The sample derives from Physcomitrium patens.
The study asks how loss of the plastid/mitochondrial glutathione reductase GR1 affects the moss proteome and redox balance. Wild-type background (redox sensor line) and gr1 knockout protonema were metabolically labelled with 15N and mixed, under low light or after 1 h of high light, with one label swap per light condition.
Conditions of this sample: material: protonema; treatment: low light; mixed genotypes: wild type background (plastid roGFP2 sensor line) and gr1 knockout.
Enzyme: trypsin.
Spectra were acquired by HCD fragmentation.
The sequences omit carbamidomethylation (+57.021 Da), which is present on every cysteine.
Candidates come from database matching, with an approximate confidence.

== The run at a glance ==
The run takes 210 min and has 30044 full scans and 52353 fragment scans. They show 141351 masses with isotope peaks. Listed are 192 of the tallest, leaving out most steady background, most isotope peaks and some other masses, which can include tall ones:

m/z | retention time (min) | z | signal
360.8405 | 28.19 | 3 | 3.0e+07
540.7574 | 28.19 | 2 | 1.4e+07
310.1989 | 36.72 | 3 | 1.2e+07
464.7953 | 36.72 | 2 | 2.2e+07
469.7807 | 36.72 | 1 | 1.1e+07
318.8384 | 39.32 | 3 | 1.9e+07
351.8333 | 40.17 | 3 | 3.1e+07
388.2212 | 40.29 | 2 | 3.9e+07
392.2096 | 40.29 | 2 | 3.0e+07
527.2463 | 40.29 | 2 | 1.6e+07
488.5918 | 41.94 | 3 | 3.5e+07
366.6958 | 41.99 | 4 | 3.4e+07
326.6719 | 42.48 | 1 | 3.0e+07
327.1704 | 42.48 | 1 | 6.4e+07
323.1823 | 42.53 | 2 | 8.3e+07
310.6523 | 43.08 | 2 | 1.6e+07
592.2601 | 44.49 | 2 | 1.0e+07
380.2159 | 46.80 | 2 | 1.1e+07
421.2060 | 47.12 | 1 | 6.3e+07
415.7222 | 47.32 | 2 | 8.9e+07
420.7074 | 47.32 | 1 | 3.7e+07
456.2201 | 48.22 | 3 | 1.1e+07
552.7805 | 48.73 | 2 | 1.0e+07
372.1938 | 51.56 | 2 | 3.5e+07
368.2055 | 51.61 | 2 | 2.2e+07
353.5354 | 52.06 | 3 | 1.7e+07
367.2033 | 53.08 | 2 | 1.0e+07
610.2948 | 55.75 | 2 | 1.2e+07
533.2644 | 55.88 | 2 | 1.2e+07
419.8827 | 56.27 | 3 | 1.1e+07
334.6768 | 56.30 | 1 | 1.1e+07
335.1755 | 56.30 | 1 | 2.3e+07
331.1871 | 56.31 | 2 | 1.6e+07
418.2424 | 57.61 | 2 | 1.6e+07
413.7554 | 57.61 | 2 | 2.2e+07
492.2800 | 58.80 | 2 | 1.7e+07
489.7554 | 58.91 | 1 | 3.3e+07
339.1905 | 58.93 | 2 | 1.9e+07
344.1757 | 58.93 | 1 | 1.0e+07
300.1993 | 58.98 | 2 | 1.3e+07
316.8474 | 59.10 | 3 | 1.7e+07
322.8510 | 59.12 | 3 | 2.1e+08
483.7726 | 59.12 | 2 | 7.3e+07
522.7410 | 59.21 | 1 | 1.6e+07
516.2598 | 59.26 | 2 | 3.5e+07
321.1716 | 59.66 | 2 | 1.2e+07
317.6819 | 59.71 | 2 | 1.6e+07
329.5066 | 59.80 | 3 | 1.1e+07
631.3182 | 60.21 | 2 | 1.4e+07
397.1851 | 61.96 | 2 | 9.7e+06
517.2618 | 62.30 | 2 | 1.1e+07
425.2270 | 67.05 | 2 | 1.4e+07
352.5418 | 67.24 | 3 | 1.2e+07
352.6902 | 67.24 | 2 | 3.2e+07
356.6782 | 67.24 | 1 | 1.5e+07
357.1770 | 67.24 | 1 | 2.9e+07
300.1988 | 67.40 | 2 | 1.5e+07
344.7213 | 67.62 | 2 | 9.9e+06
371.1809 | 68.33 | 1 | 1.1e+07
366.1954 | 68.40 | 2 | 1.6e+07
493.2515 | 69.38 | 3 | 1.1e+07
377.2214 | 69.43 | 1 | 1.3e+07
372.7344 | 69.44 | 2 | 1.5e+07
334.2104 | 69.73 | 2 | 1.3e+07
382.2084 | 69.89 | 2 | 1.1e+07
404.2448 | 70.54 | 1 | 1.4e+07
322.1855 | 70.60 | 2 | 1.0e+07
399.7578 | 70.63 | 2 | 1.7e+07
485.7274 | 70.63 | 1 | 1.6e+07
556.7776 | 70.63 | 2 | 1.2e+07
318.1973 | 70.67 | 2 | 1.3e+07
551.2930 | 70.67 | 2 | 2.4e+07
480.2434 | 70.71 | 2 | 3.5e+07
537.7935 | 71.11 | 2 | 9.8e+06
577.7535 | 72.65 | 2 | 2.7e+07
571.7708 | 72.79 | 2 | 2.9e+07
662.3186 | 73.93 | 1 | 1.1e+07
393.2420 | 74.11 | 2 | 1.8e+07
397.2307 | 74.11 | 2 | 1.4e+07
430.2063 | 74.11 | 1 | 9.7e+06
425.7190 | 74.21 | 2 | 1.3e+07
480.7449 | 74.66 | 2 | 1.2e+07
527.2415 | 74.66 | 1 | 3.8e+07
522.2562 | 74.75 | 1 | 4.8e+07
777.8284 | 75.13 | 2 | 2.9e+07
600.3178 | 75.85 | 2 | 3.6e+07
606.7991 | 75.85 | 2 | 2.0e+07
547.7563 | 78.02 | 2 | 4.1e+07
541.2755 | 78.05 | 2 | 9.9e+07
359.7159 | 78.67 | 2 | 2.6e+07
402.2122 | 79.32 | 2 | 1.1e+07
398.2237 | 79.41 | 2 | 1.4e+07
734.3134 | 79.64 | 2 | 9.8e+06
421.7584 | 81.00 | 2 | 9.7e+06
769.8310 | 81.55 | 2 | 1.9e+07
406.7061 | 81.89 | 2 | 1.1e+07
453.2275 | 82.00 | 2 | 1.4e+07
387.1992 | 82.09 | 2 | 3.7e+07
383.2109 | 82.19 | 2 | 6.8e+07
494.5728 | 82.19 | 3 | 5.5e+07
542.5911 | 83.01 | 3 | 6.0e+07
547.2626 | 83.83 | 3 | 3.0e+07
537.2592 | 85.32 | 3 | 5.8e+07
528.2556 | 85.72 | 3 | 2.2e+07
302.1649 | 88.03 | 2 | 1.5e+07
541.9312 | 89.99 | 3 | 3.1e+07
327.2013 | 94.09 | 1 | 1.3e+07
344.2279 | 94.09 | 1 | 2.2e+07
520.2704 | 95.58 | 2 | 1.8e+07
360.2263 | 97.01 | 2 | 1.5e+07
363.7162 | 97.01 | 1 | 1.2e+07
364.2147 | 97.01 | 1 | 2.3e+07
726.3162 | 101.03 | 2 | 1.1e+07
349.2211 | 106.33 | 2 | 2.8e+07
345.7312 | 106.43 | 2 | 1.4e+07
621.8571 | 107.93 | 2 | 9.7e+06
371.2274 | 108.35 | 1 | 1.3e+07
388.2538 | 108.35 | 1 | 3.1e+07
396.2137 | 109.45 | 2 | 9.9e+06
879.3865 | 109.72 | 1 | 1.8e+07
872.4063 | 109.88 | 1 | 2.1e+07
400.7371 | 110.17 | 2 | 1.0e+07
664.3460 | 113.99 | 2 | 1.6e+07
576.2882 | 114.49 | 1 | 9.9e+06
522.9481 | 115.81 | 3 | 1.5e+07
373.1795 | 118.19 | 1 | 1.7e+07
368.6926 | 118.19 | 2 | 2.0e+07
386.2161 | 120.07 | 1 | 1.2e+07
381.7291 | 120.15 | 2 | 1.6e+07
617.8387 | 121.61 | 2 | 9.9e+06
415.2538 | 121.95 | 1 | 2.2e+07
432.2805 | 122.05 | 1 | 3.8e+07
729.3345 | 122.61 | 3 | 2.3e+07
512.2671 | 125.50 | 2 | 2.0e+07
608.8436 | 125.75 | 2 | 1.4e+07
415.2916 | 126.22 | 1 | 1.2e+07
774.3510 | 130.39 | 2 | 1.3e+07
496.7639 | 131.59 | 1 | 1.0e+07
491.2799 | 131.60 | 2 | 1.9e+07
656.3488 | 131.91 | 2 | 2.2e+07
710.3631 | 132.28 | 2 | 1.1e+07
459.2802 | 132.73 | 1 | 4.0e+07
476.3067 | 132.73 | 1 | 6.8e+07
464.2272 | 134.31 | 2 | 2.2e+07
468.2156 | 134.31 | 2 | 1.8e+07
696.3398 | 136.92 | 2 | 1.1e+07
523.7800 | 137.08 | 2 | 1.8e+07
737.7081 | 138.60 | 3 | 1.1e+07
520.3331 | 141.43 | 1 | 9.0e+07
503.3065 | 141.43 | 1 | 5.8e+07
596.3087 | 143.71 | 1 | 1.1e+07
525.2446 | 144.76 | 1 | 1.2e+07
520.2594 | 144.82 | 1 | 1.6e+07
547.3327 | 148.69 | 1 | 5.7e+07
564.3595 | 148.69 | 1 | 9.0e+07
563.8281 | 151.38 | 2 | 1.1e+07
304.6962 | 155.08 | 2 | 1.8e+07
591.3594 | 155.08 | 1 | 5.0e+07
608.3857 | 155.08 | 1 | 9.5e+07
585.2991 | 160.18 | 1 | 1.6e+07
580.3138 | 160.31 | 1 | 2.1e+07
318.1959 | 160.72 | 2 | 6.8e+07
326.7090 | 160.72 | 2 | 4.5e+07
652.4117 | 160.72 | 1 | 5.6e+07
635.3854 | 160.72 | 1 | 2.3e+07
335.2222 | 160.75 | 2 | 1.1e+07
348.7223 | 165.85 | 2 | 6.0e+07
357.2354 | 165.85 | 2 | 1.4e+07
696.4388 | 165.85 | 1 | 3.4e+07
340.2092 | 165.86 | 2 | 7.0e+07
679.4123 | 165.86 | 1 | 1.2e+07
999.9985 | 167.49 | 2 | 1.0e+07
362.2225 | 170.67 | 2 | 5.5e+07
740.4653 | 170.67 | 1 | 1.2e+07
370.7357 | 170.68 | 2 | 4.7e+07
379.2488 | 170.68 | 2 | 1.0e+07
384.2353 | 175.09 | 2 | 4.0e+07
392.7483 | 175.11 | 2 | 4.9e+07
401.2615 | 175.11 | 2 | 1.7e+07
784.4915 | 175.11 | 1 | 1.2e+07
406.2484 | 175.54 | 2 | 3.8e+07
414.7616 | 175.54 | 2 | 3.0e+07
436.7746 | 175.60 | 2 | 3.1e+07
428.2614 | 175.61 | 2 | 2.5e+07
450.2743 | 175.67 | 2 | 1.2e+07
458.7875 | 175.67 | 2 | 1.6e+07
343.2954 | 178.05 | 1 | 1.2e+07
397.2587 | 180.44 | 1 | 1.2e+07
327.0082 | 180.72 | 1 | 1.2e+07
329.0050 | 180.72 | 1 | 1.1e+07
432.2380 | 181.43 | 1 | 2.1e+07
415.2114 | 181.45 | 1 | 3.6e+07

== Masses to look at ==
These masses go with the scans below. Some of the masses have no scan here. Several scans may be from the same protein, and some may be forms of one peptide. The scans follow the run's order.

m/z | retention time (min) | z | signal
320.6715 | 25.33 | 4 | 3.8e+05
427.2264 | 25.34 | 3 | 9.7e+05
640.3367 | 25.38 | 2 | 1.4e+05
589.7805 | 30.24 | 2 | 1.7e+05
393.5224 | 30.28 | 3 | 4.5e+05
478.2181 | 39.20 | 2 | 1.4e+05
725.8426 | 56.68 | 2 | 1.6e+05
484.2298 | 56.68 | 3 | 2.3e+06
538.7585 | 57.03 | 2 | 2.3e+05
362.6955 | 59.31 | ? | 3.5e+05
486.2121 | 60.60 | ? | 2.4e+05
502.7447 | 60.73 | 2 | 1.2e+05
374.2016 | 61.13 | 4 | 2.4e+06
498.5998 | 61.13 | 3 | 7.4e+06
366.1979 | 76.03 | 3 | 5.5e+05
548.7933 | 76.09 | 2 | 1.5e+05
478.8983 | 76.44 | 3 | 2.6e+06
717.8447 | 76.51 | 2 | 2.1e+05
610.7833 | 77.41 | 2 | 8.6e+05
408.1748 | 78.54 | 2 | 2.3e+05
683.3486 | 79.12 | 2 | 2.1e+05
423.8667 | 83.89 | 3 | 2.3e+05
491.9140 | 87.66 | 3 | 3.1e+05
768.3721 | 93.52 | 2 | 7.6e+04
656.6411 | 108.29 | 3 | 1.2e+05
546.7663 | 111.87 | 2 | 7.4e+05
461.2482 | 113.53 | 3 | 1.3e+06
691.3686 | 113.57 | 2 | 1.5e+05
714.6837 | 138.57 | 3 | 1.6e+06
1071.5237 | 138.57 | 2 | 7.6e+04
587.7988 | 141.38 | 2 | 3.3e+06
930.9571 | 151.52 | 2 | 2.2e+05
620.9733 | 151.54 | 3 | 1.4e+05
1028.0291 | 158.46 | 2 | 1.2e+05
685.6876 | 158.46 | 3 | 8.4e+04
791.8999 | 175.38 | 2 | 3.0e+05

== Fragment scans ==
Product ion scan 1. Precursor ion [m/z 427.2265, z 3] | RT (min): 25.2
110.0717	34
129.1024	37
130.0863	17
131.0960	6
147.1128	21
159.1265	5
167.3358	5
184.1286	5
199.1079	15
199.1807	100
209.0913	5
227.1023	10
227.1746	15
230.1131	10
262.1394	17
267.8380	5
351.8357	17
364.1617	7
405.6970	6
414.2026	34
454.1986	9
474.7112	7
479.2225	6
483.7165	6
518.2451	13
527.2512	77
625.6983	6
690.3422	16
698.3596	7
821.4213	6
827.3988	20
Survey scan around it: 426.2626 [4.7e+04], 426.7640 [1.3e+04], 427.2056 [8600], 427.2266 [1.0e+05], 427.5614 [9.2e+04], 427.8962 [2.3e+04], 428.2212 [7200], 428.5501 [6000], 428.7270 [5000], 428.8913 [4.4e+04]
Interpreted peaks:
mz,ion
110.0717,imm(H)
129.1024,y1-18
130.0863,y1-17
147.1128,y1
199.1079,internal-PE-28
199.1807,a2
209.0913,internal-PE-18
227.1023,internal-PE
227.1746,b2
262.1394,y2
351.8357,y9^3
364.1617,internal-PEH
414.2026,y7^2
518.2451,y9-18^2
527.2512,y9^2
690.3422,y6
827.3988,y7
Best candidate: LLPEHGNEKDK
Posterior probability: 99%
From: Lipoxygenase (LOC112292817, A4ZFY7)

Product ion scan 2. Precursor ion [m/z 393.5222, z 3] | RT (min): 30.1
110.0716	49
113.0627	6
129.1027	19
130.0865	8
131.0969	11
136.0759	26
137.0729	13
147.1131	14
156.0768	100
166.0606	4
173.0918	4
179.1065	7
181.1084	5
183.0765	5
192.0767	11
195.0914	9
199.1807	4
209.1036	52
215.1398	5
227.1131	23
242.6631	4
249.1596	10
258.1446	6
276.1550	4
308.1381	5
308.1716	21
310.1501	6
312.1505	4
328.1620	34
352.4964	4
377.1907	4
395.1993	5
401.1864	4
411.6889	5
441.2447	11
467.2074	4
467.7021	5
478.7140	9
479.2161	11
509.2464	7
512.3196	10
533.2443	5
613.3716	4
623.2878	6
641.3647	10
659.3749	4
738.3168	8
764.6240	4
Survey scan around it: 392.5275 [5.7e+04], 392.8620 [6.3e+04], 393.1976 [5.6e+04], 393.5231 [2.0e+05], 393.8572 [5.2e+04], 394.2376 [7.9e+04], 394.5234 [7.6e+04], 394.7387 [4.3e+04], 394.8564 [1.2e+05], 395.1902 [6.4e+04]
Interpreted peaks:
mz,ion
110.0716,imm(H)
156.0768,y1
173.0918,internal-TA
181.1084,a2
209.1036,b2
215.1398,internal-IT
227.1131,y2
308.1716,b3
310.1501,y3-18
312.1505,b6^2
328.1620,y3
377.1907,b4-18
395.1993,b4
441.2447,y4
509.2464,b5
623.2878,b6
738.3168,b7
Best candidate: AHVSNNDITAH
Posterior probability: 99%
From: Lipoxygenase (LOC112292817, A4ZFY7)

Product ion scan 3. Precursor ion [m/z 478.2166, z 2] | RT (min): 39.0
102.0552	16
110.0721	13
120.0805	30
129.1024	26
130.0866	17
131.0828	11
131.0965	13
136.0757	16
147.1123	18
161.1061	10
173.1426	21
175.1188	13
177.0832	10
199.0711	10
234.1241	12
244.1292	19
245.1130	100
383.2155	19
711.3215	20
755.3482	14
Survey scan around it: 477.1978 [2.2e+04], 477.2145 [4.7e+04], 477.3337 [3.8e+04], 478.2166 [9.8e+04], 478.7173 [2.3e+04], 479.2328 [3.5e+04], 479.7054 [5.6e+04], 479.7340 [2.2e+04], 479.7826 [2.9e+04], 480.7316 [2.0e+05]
Interpreted peaks:
mz,ion
102.0552,imm(E)
110.0721,imm(H)
244.1292,b2
245.1130,y2
711.3215,b6
Best candidate: KDSHGWPE
Posterior probability: 50%
From: Lipoxygenase (LOC112292817, A4ZFY7), if the peptide is right

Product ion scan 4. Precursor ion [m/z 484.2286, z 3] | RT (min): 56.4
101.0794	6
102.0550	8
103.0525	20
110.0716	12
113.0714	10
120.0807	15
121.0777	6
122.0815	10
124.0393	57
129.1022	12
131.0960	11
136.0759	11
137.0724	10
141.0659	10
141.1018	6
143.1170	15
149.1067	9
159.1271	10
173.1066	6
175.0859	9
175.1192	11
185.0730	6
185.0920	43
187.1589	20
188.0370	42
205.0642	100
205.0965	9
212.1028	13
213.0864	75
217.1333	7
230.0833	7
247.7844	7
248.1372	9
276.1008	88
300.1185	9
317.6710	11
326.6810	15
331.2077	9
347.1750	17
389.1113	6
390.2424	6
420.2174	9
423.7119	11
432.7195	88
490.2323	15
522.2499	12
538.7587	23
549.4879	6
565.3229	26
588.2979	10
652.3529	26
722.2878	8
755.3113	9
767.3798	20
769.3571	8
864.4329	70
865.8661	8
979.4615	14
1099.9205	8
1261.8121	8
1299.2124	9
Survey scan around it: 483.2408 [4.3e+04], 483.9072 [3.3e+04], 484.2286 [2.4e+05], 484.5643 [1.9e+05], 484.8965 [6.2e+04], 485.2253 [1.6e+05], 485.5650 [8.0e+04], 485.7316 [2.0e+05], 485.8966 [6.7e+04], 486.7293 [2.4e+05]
Interpreted peaks:
mz,ion
110.0716,imm(H)
141.0659,b2-64
175.1192,y1
185.0920,internal-SP
205.0642,b2
212.1028,b3-64
213.0864,internal-PD
276.1008,b3
300.1185,internal-PDS
317.6710,y6-18^2
326.6810,y6^2
331.2077,y3
423.7119,y8-18^2
432.7195,y8^2
490.2323,y9^2
538.7587,y10^2
565.3229,y5
588.2979,y11^2
652.3529,y6
767.3798,y7
864.4329,y8
979.4615,y9
Best candidate: GM(+15.99)AVPDPDSPHGVR
Posterior probability: 99%
From: Lipoxygenase (LOC112292817, A4ZFY7)

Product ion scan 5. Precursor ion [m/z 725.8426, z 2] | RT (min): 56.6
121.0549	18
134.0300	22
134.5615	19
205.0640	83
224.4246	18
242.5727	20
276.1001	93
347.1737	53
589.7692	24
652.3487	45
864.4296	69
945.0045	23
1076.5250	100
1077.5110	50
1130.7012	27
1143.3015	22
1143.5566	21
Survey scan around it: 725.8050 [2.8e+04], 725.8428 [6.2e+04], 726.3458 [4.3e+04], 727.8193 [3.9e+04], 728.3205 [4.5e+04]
Same neutral mass as scan 4, at another charge and at about the same time. The peaks in common include that scan's b2, b3, y6 and y8.
Interpreted peaks:
mz,ion
205.0640,b2
276.1001,b3
652.3487,y6
864.4296,y8
1076.5250,y10
Best candidate: GM(+15.99)AVPDPDSPHGVR
Posterior probability: 90%
From: Lipoxygenase (LOC112292817, A4ZFY7)

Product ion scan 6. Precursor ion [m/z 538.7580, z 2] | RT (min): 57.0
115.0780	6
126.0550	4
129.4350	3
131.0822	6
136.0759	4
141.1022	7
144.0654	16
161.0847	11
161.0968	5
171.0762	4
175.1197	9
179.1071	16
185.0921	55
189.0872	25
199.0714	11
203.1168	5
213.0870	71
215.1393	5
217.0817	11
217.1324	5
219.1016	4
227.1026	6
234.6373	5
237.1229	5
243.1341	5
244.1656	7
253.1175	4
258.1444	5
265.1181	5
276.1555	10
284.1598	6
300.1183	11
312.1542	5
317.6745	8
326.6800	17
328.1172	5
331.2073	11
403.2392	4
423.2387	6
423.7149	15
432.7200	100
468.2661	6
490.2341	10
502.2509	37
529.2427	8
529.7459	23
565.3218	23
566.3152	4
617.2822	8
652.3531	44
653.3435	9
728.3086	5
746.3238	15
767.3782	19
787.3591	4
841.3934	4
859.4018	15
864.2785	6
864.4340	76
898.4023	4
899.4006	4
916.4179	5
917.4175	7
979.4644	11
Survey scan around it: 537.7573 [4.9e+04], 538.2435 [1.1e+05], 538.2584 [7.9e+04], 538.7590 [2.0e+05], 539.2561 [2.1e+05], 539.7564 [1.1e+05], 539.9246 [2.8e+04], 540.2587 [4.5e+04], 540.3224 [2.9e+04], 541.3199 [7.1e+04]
Relative to scan 4, this peptide measures about 374.16 Da lighter. The peaks in common include scan 4's y5, y6, y6^2, y7, y8, y8^2, y9 and y9^2.
Interpreted peaks:
mz,ion
175.1197,y1
185.0921,a2
213.0870,b2
300.1183,internal-PDS
317.6745,y6-18^2
326.6800,y6^2
331.2073,y3
423.7149,y8-18^2
432.7200,y8^2
468.2661,y4
490.2341,y9^2
565.3218,y5
652.3531,y6
767.3782,y7
864.4340,y8
979.4644,y9
Best candidate: PDPDSPHGVR
Posterior probability: 99%
From: Lipoxygenase (LOC112292817, A4ZFY7)

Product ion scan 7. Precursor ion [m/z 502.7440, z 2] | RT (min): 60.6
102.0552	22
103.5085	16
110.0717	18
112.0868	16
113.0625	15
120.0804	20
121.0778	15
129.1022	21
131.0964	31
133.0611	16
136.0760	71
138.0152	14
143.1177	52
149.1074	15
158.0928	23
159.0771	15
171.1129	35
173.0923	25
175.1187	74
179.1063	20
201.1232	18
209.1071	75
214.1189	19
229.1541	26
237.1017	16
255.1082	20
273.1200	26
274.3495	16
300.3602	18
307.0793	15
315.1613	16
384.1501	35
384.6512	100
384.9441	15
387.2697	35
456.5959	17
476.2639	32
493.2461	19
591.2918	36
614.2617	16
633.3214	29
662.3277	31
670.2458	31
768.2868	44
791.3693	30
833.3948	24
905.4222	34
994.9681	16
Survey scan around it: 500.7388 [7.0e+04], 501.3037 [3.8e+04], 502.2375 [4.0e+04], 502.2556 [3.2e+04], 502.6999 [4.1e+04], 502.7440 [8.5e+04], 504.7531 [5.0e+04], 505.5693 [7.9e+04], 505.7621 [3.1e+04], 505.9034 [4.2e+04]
Interpreted peaks:
mz,ion
102.0552,imm(E)
112.0868,imm(R-17)
158.0928,y1-17
175.1187,y1
214.1189,b2
476.2639,y4
591.2918,y5
662.3277,y6
791.3693,y7
Best candidate: VNEADAVMR
Posterior probability: 99%
From: Lipoxygenase (LOC112292817, A4ZFY7)

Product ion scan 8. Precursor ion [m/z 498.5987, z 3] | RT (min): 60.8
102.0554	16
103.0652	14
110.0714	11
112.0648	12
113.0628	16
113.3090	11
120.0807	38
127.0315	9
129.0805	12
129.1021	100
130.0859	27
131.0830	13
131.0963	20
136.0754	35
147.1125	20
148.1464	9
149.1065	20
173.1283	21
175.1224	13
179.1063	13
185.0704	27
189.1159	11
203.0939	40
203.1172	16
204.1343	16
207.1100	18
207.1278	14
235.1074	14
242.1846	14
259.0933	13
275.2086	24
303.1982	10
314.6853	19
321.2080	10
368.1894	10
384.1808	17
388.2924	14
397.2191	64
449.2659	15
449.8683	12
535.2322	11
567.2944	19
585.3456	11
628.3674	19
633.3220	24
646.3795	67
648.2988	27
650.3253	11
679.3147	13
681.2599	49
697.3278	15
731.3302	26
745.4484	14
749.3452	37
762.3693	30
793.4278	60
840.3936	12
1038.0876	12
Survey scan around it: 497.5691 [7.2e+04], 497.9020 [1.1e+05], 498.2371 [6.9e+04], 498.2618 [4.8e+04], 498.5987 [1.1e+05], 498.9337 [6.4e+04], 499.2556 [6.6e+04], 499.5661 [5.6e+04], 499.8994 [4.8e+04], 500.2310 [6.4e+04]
Interpreted peaks:
mz,ion
102.0554,imm(E)
120.0807,b2-18^2
129.1021,y1-18
130.0859,y1-17
147.1125,y1
275.2086,y2
314.6853,y5-18^2
368.1894,b3-18
388.2924,y3
628.3674,y5-18
646.3795,y5
648.2988,b5
731.3302,b6-18
745.4484,y6
749.3452,b6
Best candidate: KQEFDTVEEIKK
Posterior probability: 99%
From: Lipoxygenase (LOC112292817, A4ZFY7)

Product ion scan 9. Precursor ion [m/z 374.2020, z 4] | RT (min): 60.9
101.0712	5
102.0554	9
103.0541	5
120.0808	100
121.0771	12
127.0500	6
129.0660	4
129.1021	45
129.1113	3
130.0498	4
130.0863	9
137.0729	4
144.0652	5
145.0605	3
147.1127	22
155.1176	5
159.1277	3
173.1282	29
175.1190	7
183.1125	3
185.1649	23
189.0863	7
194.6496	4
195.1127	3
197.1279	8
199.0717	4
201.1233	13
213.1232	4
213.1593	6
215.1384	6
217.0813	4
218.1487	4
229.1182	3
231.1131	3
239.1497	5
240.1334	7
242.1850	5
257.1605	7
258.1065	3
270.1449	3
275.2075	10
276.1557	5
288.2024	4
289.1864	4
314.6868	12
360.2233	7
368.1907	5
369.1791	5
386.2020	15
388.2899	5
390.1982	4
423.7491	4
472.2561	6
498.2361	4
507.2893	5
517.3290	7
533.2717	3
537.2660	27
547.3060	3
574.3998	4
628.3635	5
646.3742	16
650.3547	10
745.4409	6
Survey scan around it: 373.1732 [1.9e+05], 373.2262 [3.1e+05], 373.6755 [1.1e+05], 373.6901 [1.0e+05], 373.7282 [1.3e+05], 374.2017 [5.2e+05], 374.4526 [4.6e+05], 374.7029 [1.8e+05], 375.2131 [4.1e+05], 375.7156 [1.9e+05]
The same neutral mass as scan 8, at another charge and at about the same time. The peaks in common include that scan's y1, y2, y3, y5 and y6.
Interpreted peaks:
mz,ion
101.0712,imm(Q)
102.0554,imm(E)
120.0808,b2-18^2
129.1021,y1-18
130.0863,y1-17
147.1127,y1
173.1282,internal-TV-28
183.1125,internal-TV-18
189.0863,internal-DT-28
194.6496,y3^2
199.0717,internal-DT-18
201.1233,internal-TV
217.0813,internal-DT
229.1182,internal-VE
239.1497,b2-18
240.1334,b2-17
242.1850,internal-IK
257.1605,b2
258.1065,internal-QE
275.2075,y2
314.6868,y5-18^2
368.1907,b3-18
369.1791,b3-17
386.2020,b3
388.2899,y3
423.7491,y7^2
472.2561,y8-18^2
517.3290,y4
533.2717,b4
628.3635,y5-18
646.3742,y5
745.4409,y6
Best candidate: KQEFDTVEEIKK
Posterior probability: 99%
From: Lipoxygenase (LOC112292817, A4ZFY7)

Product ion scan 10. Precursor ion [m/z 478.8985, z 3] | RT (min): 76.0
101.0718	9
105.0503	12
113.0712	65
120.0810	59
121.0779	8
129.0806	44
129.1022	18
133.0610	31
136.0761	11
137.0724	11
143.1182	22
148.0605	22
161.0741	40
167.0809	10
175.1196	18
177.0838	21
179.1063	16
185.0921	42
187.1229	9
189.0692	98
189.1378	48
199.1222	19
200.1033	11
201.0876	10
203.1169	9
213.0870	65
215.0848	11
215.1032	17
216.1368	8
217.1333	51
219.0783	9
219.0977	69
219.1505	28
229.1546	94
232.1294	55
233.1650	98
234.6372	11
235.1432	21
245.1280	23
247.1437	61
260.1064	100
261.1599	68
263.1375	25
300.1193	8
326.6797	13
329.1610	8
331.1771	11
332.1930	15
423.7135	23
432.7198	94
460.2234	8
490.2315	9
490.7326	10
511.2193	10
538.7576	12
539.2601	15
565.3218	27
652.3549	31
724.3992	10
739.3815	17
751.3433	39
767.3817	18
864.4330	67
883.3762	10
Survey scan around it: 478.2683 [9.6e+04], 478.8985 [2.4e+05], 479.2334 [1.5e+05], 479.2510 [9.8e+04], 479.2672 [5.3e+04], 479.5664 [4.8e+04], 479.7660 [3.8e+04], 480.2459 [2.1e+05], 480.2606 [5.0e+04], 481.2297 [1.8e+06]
Compared with scan 4, the neutral mass is about 15.99 Da lighter. Shared peaks include scan 4's y5, y6, y6^2, y7, y8, y8^2, y9^2 and y10^2. Moved by the same mass: that scan's b2 to 189.0692, b3 to 260.1064.
Interpreted peaks:
mz,ion
161.0741,a2
175.1196,y1
189.0692,b2
234.6372,y4^2
260.1064,b3
300.1193,internal-PDS
326.6797,y6^2
423.7135,y8-18^2
432.7198,y8^2
490.2315,y9^2
490.7326,y9^2 iso1
538.7576,y10^2
539.2601,y10^2 iso1
565.3218,y5
652.3549,y6
767.3817,y7
864.4330,y8
Best candidate: GMAVPDPDSPHGVR
Posterior probability: 99%
From: Lipoxygenase (LOC112292817, A4ZFY7)

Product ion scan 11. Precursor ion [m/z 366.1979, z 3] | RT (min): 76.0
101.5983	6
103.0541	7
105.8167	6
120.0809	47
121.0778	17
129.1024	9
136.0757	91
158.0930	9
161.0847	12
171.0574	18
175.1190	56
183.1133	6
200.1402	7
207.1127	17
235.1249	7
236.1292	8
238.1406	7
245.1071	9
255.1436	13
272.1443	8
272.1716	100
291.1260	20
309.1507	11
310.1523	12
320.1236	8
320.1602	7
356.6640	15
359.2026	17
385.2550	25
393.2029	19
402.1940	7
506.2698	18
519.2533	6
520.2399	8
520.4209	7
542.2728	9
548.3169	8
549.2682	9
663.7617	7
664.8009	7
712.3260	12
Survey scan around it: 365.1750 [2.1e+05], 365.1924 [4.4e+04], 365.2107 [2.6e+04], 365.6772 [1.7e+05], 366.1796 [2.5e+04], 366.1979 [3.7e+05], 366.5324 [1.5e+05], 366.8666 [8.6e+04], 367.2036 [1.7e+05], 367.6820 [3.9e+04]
Interpreted peaks:
mz,ion
120.0809,imm(F)
136.0757,imm(Y)
158.0930,y1-17
175.1190,y1
255.1436,y2-17
272.1716,y2
320.1236,internal-GDF
356.6640,b6^2
385.2550,y3
402.1940,b4
548.3169,y4
549.2682,b5
712.3260,b6
Best candidate: TKGDFYIPR
Posterior probability: 99%
From: a variant or close relative of Lipoxygenase (LOC112292817, A4ZFY7)

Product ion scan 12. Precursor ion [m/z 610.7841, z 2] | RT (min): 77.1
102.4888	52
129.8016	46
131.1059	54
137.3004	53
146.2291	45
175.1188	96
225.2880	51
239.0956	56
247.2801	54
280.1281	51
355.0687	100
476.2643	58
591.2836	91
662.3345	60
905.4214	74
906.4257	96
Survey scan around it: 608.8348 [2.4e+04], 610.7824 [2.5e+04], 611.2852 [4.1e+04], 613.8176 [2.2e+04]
Compared with scan 7, this peptide measures about 216.08 Da heavier. Recurring here: that scan's y1, y4, y5 and y6.
Interpreted peaks:
mz,ion
175.1188,y1
476.2643,y4
591.2836,y5
662.3345,y6
905.4214,y8
Best candidate: ESVNEADAVMR
Posterior probability: 99%
From: a variant or close relative of Lipoxygenase (LOC112292817, A4ZFY7)

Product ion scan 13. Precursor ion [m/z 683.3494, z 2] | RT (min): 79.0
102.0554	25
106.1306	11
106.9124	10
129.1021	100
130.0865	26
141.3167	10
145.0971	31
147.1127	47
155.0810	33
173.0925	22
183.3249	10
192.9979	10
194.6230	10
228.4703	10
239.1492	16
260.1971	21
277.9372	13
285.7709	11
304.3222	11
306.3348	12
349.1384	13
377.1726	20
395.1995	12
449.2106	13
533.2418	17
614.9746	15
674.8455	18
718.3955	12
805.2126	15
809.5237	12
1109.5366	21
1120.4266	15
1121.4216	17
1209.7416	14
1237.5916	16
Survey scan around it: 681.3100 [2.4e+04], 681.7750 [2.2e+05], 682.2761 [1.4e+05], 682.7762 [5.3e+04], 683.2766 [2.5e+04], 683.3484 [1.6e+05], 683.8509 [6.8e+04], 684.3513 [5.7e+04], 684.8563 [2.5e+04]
Interpreted peaks:
mz,ion
102.0554,imm(E)
129.1021,y1-18
130.0865,y1-17
147.1127,y1
239.1492,b2-18
260.1971,y2
718.3955,y6
1109.5366,y9
1237.5916,y10
Best candidate: KQEFDTVEEIK
Posterior probability: 99%
From: Lipoxygenase (LOC112292817, A4ZFY7)

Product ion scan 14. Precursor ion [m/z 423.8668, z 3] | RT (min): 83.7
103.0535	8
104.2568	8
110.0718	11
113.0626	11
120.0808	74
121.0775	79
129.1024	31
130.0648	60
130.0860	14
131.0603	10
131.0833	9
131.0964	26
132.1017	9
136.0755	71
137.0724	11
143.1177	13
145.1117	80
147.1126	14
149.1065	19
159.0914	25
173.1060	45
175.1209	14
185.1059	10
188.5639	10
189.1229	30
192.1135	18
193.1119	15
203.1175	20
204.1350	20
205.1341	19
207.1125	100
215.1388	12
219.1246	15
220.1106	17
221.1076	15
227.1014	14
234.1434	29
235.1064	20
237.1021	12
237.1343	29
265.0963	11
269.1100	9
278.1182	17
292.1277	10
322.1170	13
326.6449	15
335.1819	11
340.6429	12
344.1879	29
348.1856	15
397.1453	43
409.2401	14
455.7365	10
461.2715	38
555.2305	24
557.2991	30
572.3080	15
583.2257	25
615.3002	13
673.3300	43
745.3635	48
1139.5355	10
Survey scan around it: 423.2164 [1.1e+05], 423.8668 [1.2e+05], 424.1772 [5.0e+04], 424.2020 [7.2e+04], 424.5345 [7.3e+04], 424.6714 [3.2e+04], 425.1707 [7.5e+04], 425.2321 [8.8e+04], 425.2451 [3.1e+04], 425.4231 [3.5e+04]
Interpreted peaks:
mz,ion
110.0718,imm(H)
129.1024,y1-18
130.0860,y1-17
147.1126,y1
159.0914,imm(W)
234.1434,y2
322.1170,b3-18
335.1819,y6-18^2
340.6429,b6^2
344.1879,y6^2
348.1856,y3
397.1453,b4
461.2715,y4
555.2305,a5
572.3080,y5-18
583.2257,b5
Best candidate: DSHGWPELNSK
Posterior probability: 99%
From: Lipoxygenase (LOC112292817, A4ZFY7)

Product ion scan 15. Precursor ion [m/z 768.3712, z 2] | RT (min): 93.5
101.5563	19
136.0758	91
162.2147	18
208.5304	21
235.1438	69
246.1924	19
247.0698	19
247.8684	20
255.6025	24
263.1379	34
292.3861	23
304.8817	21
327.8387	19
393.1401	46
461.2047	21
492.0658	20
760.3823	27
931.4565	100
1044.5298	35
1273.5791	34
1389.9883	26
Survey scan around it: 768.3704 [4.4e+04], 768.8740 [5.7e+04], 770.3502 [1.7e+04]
Interpreted peaks:
mz,ion
136.0758,imm(Y)
235.1438,a2
263.1379,b2
393.1401,internal-YND
760.3823,y6
931.4565,y8
1044.5298,y9
Best candidate: VYNDLGNIEQNEK
Posterior probability: 90%
From: a variant or close relative of Lipoxygenase (LOC112292817, A4ZFY7)

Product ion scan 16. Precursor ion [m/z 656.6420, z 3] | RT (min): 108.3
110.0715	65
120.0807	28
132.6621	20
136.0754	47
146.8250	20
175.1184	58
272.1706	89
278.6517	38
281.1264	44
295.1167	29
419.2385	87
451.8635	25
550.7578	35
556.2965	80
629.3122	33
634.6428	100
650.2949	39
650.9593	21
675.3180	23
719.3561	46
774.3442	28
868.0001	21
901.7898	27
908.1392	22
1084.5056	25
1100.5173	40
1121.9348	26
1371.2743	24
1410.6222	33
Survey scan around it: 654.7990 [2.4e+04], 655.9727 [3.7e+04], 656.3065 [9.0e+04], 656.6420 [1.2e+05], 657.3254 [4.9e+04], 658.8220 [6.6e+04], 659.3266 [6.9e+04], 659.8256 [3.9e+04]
Interpreted peaks:
mz,ion
110.0715,imm(H)
120.0807,imm(F)
136.0754,imm(Y)
175.1184,y1
272.1706,y2
278.6517,y4^2
419.2385,y3
550.7578,b10^2
556.2965,y4
650.2949,p-17^3
719.3561,y5
1100.5173,b10
Best candidate: FERPNLGGNDM(+15.99)YHFPR isolated at M+2
Posterior probability: 90%
From: a variant or close relative of Lipoxygenase (LOC112292817, A4ZFY7)

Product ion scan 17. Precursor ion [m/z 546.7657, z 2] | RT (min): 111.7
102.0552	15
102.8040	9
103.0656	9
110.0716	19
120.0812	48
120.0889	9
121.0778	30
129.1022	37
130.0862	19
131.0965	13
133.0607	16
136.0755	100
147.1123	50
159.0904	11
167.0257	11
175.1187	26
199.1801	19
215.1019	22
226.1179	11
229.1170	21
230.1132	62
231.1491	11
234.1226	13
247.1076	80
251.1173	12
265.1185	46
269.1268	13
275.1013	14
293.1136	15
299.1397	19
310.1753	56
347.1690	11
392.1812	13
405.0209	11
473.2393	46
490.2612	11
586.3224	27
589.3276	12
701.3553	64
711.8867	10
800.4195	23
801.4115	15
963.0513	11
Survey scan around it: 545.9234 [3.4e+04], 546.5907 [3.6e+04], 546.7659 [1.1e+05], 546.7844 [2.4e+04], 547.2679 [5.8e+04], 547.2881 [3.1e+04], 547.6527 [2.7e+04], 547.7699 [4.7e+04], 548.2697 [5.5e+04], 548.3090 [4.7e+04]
Interpreted peaks:
mz,ion
102.0552,a1
129.1022,y1-18
130.0862,y1-17
136.0755,imm(Y)
147.1123,y1
215.1019,internal-VD
229.1170,internal-DI
265.1185,a2
275.1013,b2-18
293.1136,b2
310.1753,y2
392.1812,b3
473.2393,y3
586.3224,y4
701.3553,y5
800.4195,y6
Best candidate: EYVDIYYK
Posterior probability: 99%
From: Lipoxygenase (LOC112292817, A4ZFY7)

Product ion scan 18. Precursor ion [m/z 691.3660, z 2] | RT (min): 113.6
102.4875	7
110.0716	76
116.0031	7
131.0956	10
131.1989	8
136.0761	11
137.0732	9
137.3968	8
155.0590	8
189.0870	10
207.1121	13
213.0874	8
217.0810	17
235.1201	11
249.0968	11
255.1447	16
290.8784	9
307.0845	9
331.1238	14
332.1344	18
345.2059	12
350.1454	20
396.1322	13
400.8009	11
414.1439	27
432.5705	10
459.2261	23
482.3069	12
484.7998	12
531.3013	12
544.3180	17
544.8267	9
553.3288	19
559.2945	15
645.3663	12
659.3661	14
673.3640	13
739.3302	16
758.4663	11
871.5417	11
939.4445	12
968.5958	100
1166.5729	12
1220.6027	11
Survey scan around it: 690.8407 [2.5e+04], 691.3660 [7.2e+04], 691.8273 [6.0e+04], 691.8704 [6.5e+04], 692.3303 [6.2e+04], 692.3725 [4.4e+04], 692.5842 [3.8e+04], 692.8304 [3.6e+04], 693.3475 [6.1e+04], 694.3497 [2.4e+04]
Interpreted peaks:
mz,ion
110.0716,imm(H)
136.0761,imm(Y)
213.0874,b2-64
235.1201,internal-HP
255.1447,y2-17
350.1454,b3-64
396.1322,b3-18
414.1439,b3
482.3069,y4
484.7998,y8^2
553.3288,y9^2
645.3663,y5
659.3661,p-64^2
673.3640,b6-64
758.4663,y6
871.5417,y7
968.5958,y8
Best candidate: M(+15.99)EHPLLYPLPR
Posterior probability: 99%
From: Lipoxygenase (LOC112292817, A4ZFY7)

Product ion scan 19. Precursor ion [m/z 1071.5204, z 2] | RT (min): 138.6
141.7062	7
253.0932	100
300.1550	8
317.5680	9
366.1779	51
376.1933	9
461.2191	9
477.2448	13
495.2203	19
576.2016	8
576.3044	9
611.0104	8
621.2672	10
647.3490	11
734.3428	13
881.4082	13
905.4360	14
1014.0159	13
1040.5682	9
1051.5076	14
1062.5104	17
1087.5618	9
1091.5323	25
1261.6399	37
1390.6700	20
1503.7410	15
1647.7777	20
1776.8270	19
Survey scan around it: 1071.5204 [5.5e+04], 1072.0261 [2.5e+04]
Interpreted peaks:
mz,ion
253.0932,b2
300.1550,internal-IEG
366.1779,b3
376.1933,y3
477.2448,y4
495.2203,b4
576.3044,y5
621.2672,b6-18
647.3490,y6
734.3428,b7-18
881.4082,b8
905.4360,y8
1014.0159,y19^2
1051.5076,b10
1062.5104,p-18^2
1091.5323,y10
1261.6399,y12
1390.6700,y13
1503.7410,y14
1647.7777,b16-18
Best candidate: DHIEGSLEGLSVEEAVTSNR
Posterior probability: 99%
From: Lipoxygenase (LOC112292817, A4ZFY7)

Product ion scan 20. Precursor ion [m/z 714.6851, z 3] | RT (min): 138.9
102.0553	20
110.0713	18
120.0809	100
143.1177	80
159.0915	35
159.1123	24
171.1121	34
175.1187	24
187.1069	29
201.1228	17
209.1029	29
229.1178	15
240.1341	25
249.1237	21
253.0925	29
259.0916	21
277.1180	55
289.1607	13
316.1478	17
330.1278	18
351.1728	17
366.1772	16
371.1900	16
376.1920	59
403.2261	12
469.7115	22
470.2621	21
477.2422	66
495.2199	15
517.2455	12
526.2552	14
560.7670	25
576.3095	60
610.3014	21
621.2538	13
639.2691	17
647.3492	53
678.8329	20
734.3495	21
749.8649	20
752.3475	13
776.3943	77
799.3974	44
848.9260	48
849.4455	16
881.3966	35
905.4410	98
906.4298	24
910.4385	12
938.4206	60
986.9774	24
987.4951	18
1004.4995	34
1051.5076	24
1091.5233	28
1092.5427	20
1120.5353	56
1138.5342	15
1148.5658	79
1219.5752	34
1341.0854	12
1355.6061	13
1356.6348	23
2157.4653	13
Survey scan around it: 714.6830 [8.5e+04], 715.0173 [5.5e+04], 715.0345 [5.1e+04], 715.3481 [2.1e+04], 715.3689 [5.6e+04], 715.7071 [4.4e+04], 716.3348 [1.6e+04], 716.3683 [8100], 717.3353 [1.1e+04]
The same neutral mass as scan 19, in a different charge state and at about the same time. Recurring here: that scan's b8, b10, y3, y4, y5, y6, y8 and y10.
Interpreted peaks:
mz,ion
102.0553,imm(E)
110.0713,imm(H)
143.1177,internal-GL-28
159.1123,internal-SV-28
171.1121,internal-GL
175.1187,y1
187.1069,internal-SV
201.1228,internal-SL
229.1178,internal-VE
253.0925,b2
259.0916,internal-EE
289.1607,y2
316.1478,internal-SVE
330.1278,internal-EEA
366.1772,b3
376.1920,y3
469.7115,b9^2
477.2422,y4
495.2199,b4
517.2455,b10-18^2
526.2552,b10^2
560.7670,b11-18^2
576.3095,y5
610.3014,b12-18^2
621.2538,b6-18
639.2691,b6
647.3492,y6
734.3495,b7-18
752.3475,b7
776.3943,y7
881.3966,b8
905.4410,y8
938.4206,b9
1004.4995,y9
1051.5076,b10
1091.5233,y10
1120.5353,b11-18
1138.5342,b11
1219.5752,b12-18
Best candidate: DHIEGSLEGLSVEEAVTSNR
Posterior probability: 99%
From: Lipoxygenase (LOC112292817, A4ZFY7)

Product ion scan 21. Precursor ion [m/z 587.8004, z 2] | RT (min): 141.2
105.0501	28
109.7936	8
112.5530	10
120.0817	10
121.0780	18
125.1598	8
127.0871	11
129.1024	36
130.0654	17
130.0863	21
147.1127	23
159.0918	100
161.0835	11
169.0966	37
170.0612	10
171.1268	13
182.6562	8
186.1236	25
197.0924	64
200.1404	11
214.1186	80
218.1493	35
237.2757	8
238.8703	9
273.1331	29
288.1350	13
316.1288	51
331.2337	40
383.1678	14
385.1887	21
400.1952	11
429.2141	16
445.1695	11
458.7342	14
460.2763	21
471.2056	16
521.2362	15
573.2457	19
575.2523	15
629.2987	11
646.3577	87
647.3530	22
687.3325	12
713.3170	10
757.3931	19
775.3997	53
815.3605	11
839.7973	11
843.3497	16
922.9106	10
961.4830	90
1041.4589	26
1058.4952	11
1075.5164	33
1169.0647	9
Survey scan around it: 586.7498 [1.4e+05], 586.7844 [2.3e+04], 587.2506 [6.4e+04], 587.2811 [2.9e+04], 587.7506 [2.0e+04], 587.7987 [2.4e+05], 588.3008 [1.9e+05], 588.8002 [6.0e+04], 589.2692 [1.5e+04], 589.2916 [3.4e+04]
Interpreted peaks:
mz,ion
129.1024,y1-18
130.0863,y1-17
147.1127,y1
159.0918,imm(W)
186.1236,a2
197.0924,b2-17
200.1404,y2-18
214.1186,b2
218.1493,y2
288.1350,internal-WE-28
316.1288,internal-WE
331.2337,y3
383.1678,b3-17
400.1952,b3
429.2141,internal-WEL
445.1695,internal-EWE
460.2763,y4
646.3577,y5
757.3931,y6-18
775.3997,y6
961.4830,y7
1058.4952,y8-17
1075.5164,y8
Best candidate: VNWEWELAK
Posterior probability: 99%
From: Lipoxygenase (LOC112292817, A4ZFY7)

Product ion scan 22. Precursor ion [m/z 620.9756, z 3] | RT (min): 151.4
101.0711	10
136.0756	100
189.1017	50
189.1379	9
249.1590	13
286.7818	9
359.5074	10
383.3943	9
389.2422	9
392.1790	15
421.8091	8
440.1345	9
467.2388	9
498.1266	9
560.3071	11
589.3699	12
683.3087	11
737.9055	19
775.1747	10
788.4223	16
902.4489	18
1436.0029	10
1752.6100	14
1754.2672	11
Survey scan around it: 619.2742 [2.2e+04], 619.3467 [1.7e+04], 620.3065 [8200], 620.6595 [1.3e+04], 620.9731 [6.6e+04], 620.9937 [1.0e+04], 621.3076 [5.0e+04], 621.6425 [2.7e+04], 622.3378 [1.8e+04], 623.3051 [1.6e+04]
Interpreted peaks:
mz,ion
101.0711,imm(Q)
136.0756,imm(Y)
249.1590,a2
389.2422,y3
392.1790,b3
560.3071,y5
683.3087,b5
788.4223,y7
Best candidate: IYDYQIYNDLGNIEK
Posterior probability: 90%
From: Lipoxygenase (LOC112292817, A4ZFY7)

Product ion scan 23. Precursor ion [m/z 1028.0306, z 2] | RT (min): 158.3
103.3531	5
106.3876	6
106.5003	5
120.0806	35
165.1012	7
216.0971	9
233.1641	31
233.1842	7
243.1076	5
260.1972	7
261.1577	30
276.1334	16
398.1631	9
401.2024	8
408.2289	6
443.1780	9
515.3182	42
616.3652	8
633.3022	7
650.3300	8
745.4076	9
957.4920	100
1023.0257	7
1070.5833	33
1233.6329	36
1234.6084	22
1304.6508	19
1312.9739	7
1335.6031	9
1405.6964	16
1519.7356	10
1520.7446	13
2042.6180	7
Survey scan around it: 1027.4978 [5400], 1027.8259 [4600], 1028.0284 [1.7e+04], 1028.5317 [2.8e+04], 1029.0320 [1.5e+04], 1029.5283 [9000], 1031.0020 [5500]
Interpreted peaks:
mz,ion
120.0806,imm(F)
216.0971,internal-NT
233.1641,a2
243.1076,internal-QN
260.1972,y2
261.1577,b2
276.1334,internal-FQ
408.2289,b3
443.1780,internal-PDET
515.3182,y5
616.3652,y6
633.3022,b5-17
650.3300,b5
745.4076,y7
957.4920,y9
1070.5833,y10
1233.6329,y11
1304.6508,y12
1405.6964,y13
1519.7356,y14
1520.7446,y14 iso1
Best candidate: IFFQNTAYLPDETPASLK
Posterior probability: 99%
From: Lipoxygenase (LOC112292817, A4ZFY7)

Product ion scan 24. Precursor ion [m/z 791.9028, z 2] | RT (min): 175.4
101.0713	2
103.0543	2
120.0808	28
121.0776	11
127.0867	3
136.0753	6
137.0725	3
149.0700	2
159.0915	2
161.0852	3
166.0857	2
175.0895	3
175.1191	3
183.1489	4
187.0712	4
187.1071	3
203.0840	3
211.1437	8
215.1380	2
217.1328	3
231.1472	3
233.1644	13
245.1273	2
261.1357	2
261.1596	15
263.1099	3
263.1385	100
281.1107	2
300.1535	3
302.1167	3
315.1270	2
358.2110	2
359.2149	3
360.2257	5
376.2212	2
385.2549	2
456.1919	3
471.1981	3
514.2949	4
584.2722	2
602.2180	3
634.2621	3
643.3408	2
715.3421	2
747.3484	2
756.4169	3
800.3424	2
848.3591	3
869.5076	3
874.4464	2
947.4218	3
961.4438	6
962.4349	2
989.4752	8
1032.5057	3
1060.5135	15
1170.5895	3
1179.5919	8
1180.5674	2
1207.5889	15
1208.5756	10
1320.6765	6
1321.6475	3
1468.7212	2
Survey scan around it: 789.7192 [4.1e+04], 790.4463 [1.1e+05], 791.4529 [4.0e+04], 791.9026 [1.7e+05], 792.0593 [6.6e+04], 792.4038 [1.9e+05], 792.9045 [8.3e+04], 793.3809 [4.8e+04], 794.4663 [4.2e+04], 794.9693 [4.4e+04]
Interpreted peaks:
mz,ion
120.0808,imm(F)
136.0753,imm(Y)
166.0857,y1
183.1489,internal-LP-28
187.0712,internal-DA
211.1437,internal-LP
233.1644,a2
245.1273,y2-18
261.1596,b2
263.1385,y2
358.2110,y3-18
360.2257,b3
376.2212,y3
471.1981,internal-HDAF
874.4464,b7
989.4752,b8
1060.5135,b9
1207.5889,b10
1320.6765,b11
Best candidate: LFVVDYHDAFLPF
Posterior probability: 98%
From: Lipoxygenase (LOC112292817, A4ZFY7)

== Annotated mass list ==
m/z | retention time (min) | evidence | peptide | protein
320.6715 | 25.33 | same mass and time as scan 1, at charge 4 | LLPEHGNEKDK | Lipoxygenase (A4ZFY7)
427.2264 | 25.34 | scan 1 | LLPEHGNEKDK | Lipoxygenase (A4ZFY7)
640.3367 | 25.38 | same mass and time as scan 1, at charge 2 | LLPEHGNEKDK | Lipoxygenase (A4ZFY7)
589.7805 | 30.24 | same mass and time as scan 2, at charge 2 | AHVSNNDITAH | Lipoxygenase (A4ZFY7)
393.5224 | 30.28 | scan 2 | AHVSNNDITAH | Lipoxygenase (A4ZFY7)
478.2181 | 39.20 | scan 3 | KDSHGWPE (uncertain) | Lipoxygenase (A4ZFY7), if the peptide is right
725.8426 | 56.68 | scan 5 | GM(+15.99)AVPDPDSPHGVR | Lipoxygenase (A4ZFY7)
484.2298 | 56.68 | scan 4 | GM(+15.99)AVPDPDSPHGVR | Lipoxygenase (A4ZFY7)
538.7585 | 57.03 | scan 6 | PDPDSPHGVR | Lipoxygenase (A4ZFY7)
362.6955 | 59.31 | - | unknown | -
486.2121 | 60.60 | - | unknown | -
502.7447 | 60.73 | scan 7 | VNEADAVMR | Lipoxygenase (A4ZFY7)
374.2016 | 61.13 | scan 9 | KQEFDTVEEIKK | Lipoxygenase (A4ZFY7)
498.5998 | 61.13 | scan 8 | KQEFDTVEEIKK | Lipoxygenase (A4ZFY7)
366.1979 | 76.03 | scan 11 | TKGDFYIPR | a variant or close relative of Lipoxygenase (A4ZFY7)
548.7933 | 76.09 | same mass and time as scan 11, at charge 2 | TKGDFYIPR | a variant or close relative of Lipoxygenase (A4ZFY7)
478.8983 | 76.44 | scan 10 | GMAVPDPDSPHGVR | Lipoxygenase (A4ZFY7)
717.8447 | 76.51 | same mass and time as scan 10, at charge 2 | GMAVPDPDSPHGVR | Lipoxygenase (A4ZFY7)
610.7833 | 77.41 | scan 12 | ESVNEADAVMR | a variant or close relative of Lipoxygenase (A4ZFY7)
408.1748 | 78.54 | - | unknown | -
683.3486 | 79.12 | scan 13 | KQEFDTVEEIK | Lipoxygenase (A4ZFY7)
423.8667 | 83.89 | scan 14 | DSHGWPELNSK | Lipoxygenase (A4ZFY7)
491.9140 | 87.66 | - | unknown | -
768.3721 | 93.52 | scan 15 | VYNDLGNIEQNEK | a variant or close relative of Lipoxygenase (A4ZFY7)
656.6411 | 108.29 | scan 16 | FERPNLGGNDM(+15.99)YHFPR isolated at M+2 | a variant or close relative of Lipoxygenase (A4ZFY7)
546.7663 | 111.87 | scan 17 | EYVDIYYK | Lipoxygenase (A4ZFY7)
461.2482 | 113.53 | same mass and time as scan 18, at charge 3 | M(+15.99)EHPLLYPLPR | Lipoxygenase (A4ZFY7)
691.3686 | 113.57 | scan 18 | M(+15.99)EHPLLYPLPR | Lipoxygenase (A4ZFY7)
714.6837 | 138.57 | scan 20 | DHIEGSLEGLSVEEAVTSNR | Lipoxygenase (A4ZFY7)
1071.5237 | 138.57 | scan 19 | DHIEGSLEGLSVEEAVTSNR | Lipoxygenase (A4ZFY7)
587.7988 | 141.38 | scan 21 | VNWEWELAK | Lipoxygenase (A4ZFY7)
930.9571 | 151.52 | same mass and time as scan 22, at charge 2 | IYDYQIYNDLGNIEK | Lipoxygenase (A4ZFY7)
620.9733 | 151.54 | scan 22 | IYDYQIYNDLGNIEK | Lipoxygenase (A4ZFY7)
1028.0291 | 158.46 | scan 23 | IFFQNTAYLPDETPASLK | Lipoxygenase (A4ZFY7)
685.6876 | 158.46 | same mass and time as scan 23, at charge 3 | IFFQNTAYLPDETPASLK | Lipoxygenase (A4ZFY7)
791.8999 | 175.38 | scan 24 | LFVVDYHDAFLPF | Lipoxygenase (A4ZFY7)

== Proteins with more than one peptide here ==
- Scans 1, 2, 4, 5, 6, 7, 8, 9, 10, 11, 12, 13, 14, 15, 16, 17, 18, 19, 20, 21, 22, 23 and 24: 19 peptides of Lipoxygenase (LOC112292817, A4ZFY7) or of its close relatives. Scan 3 may belong here too.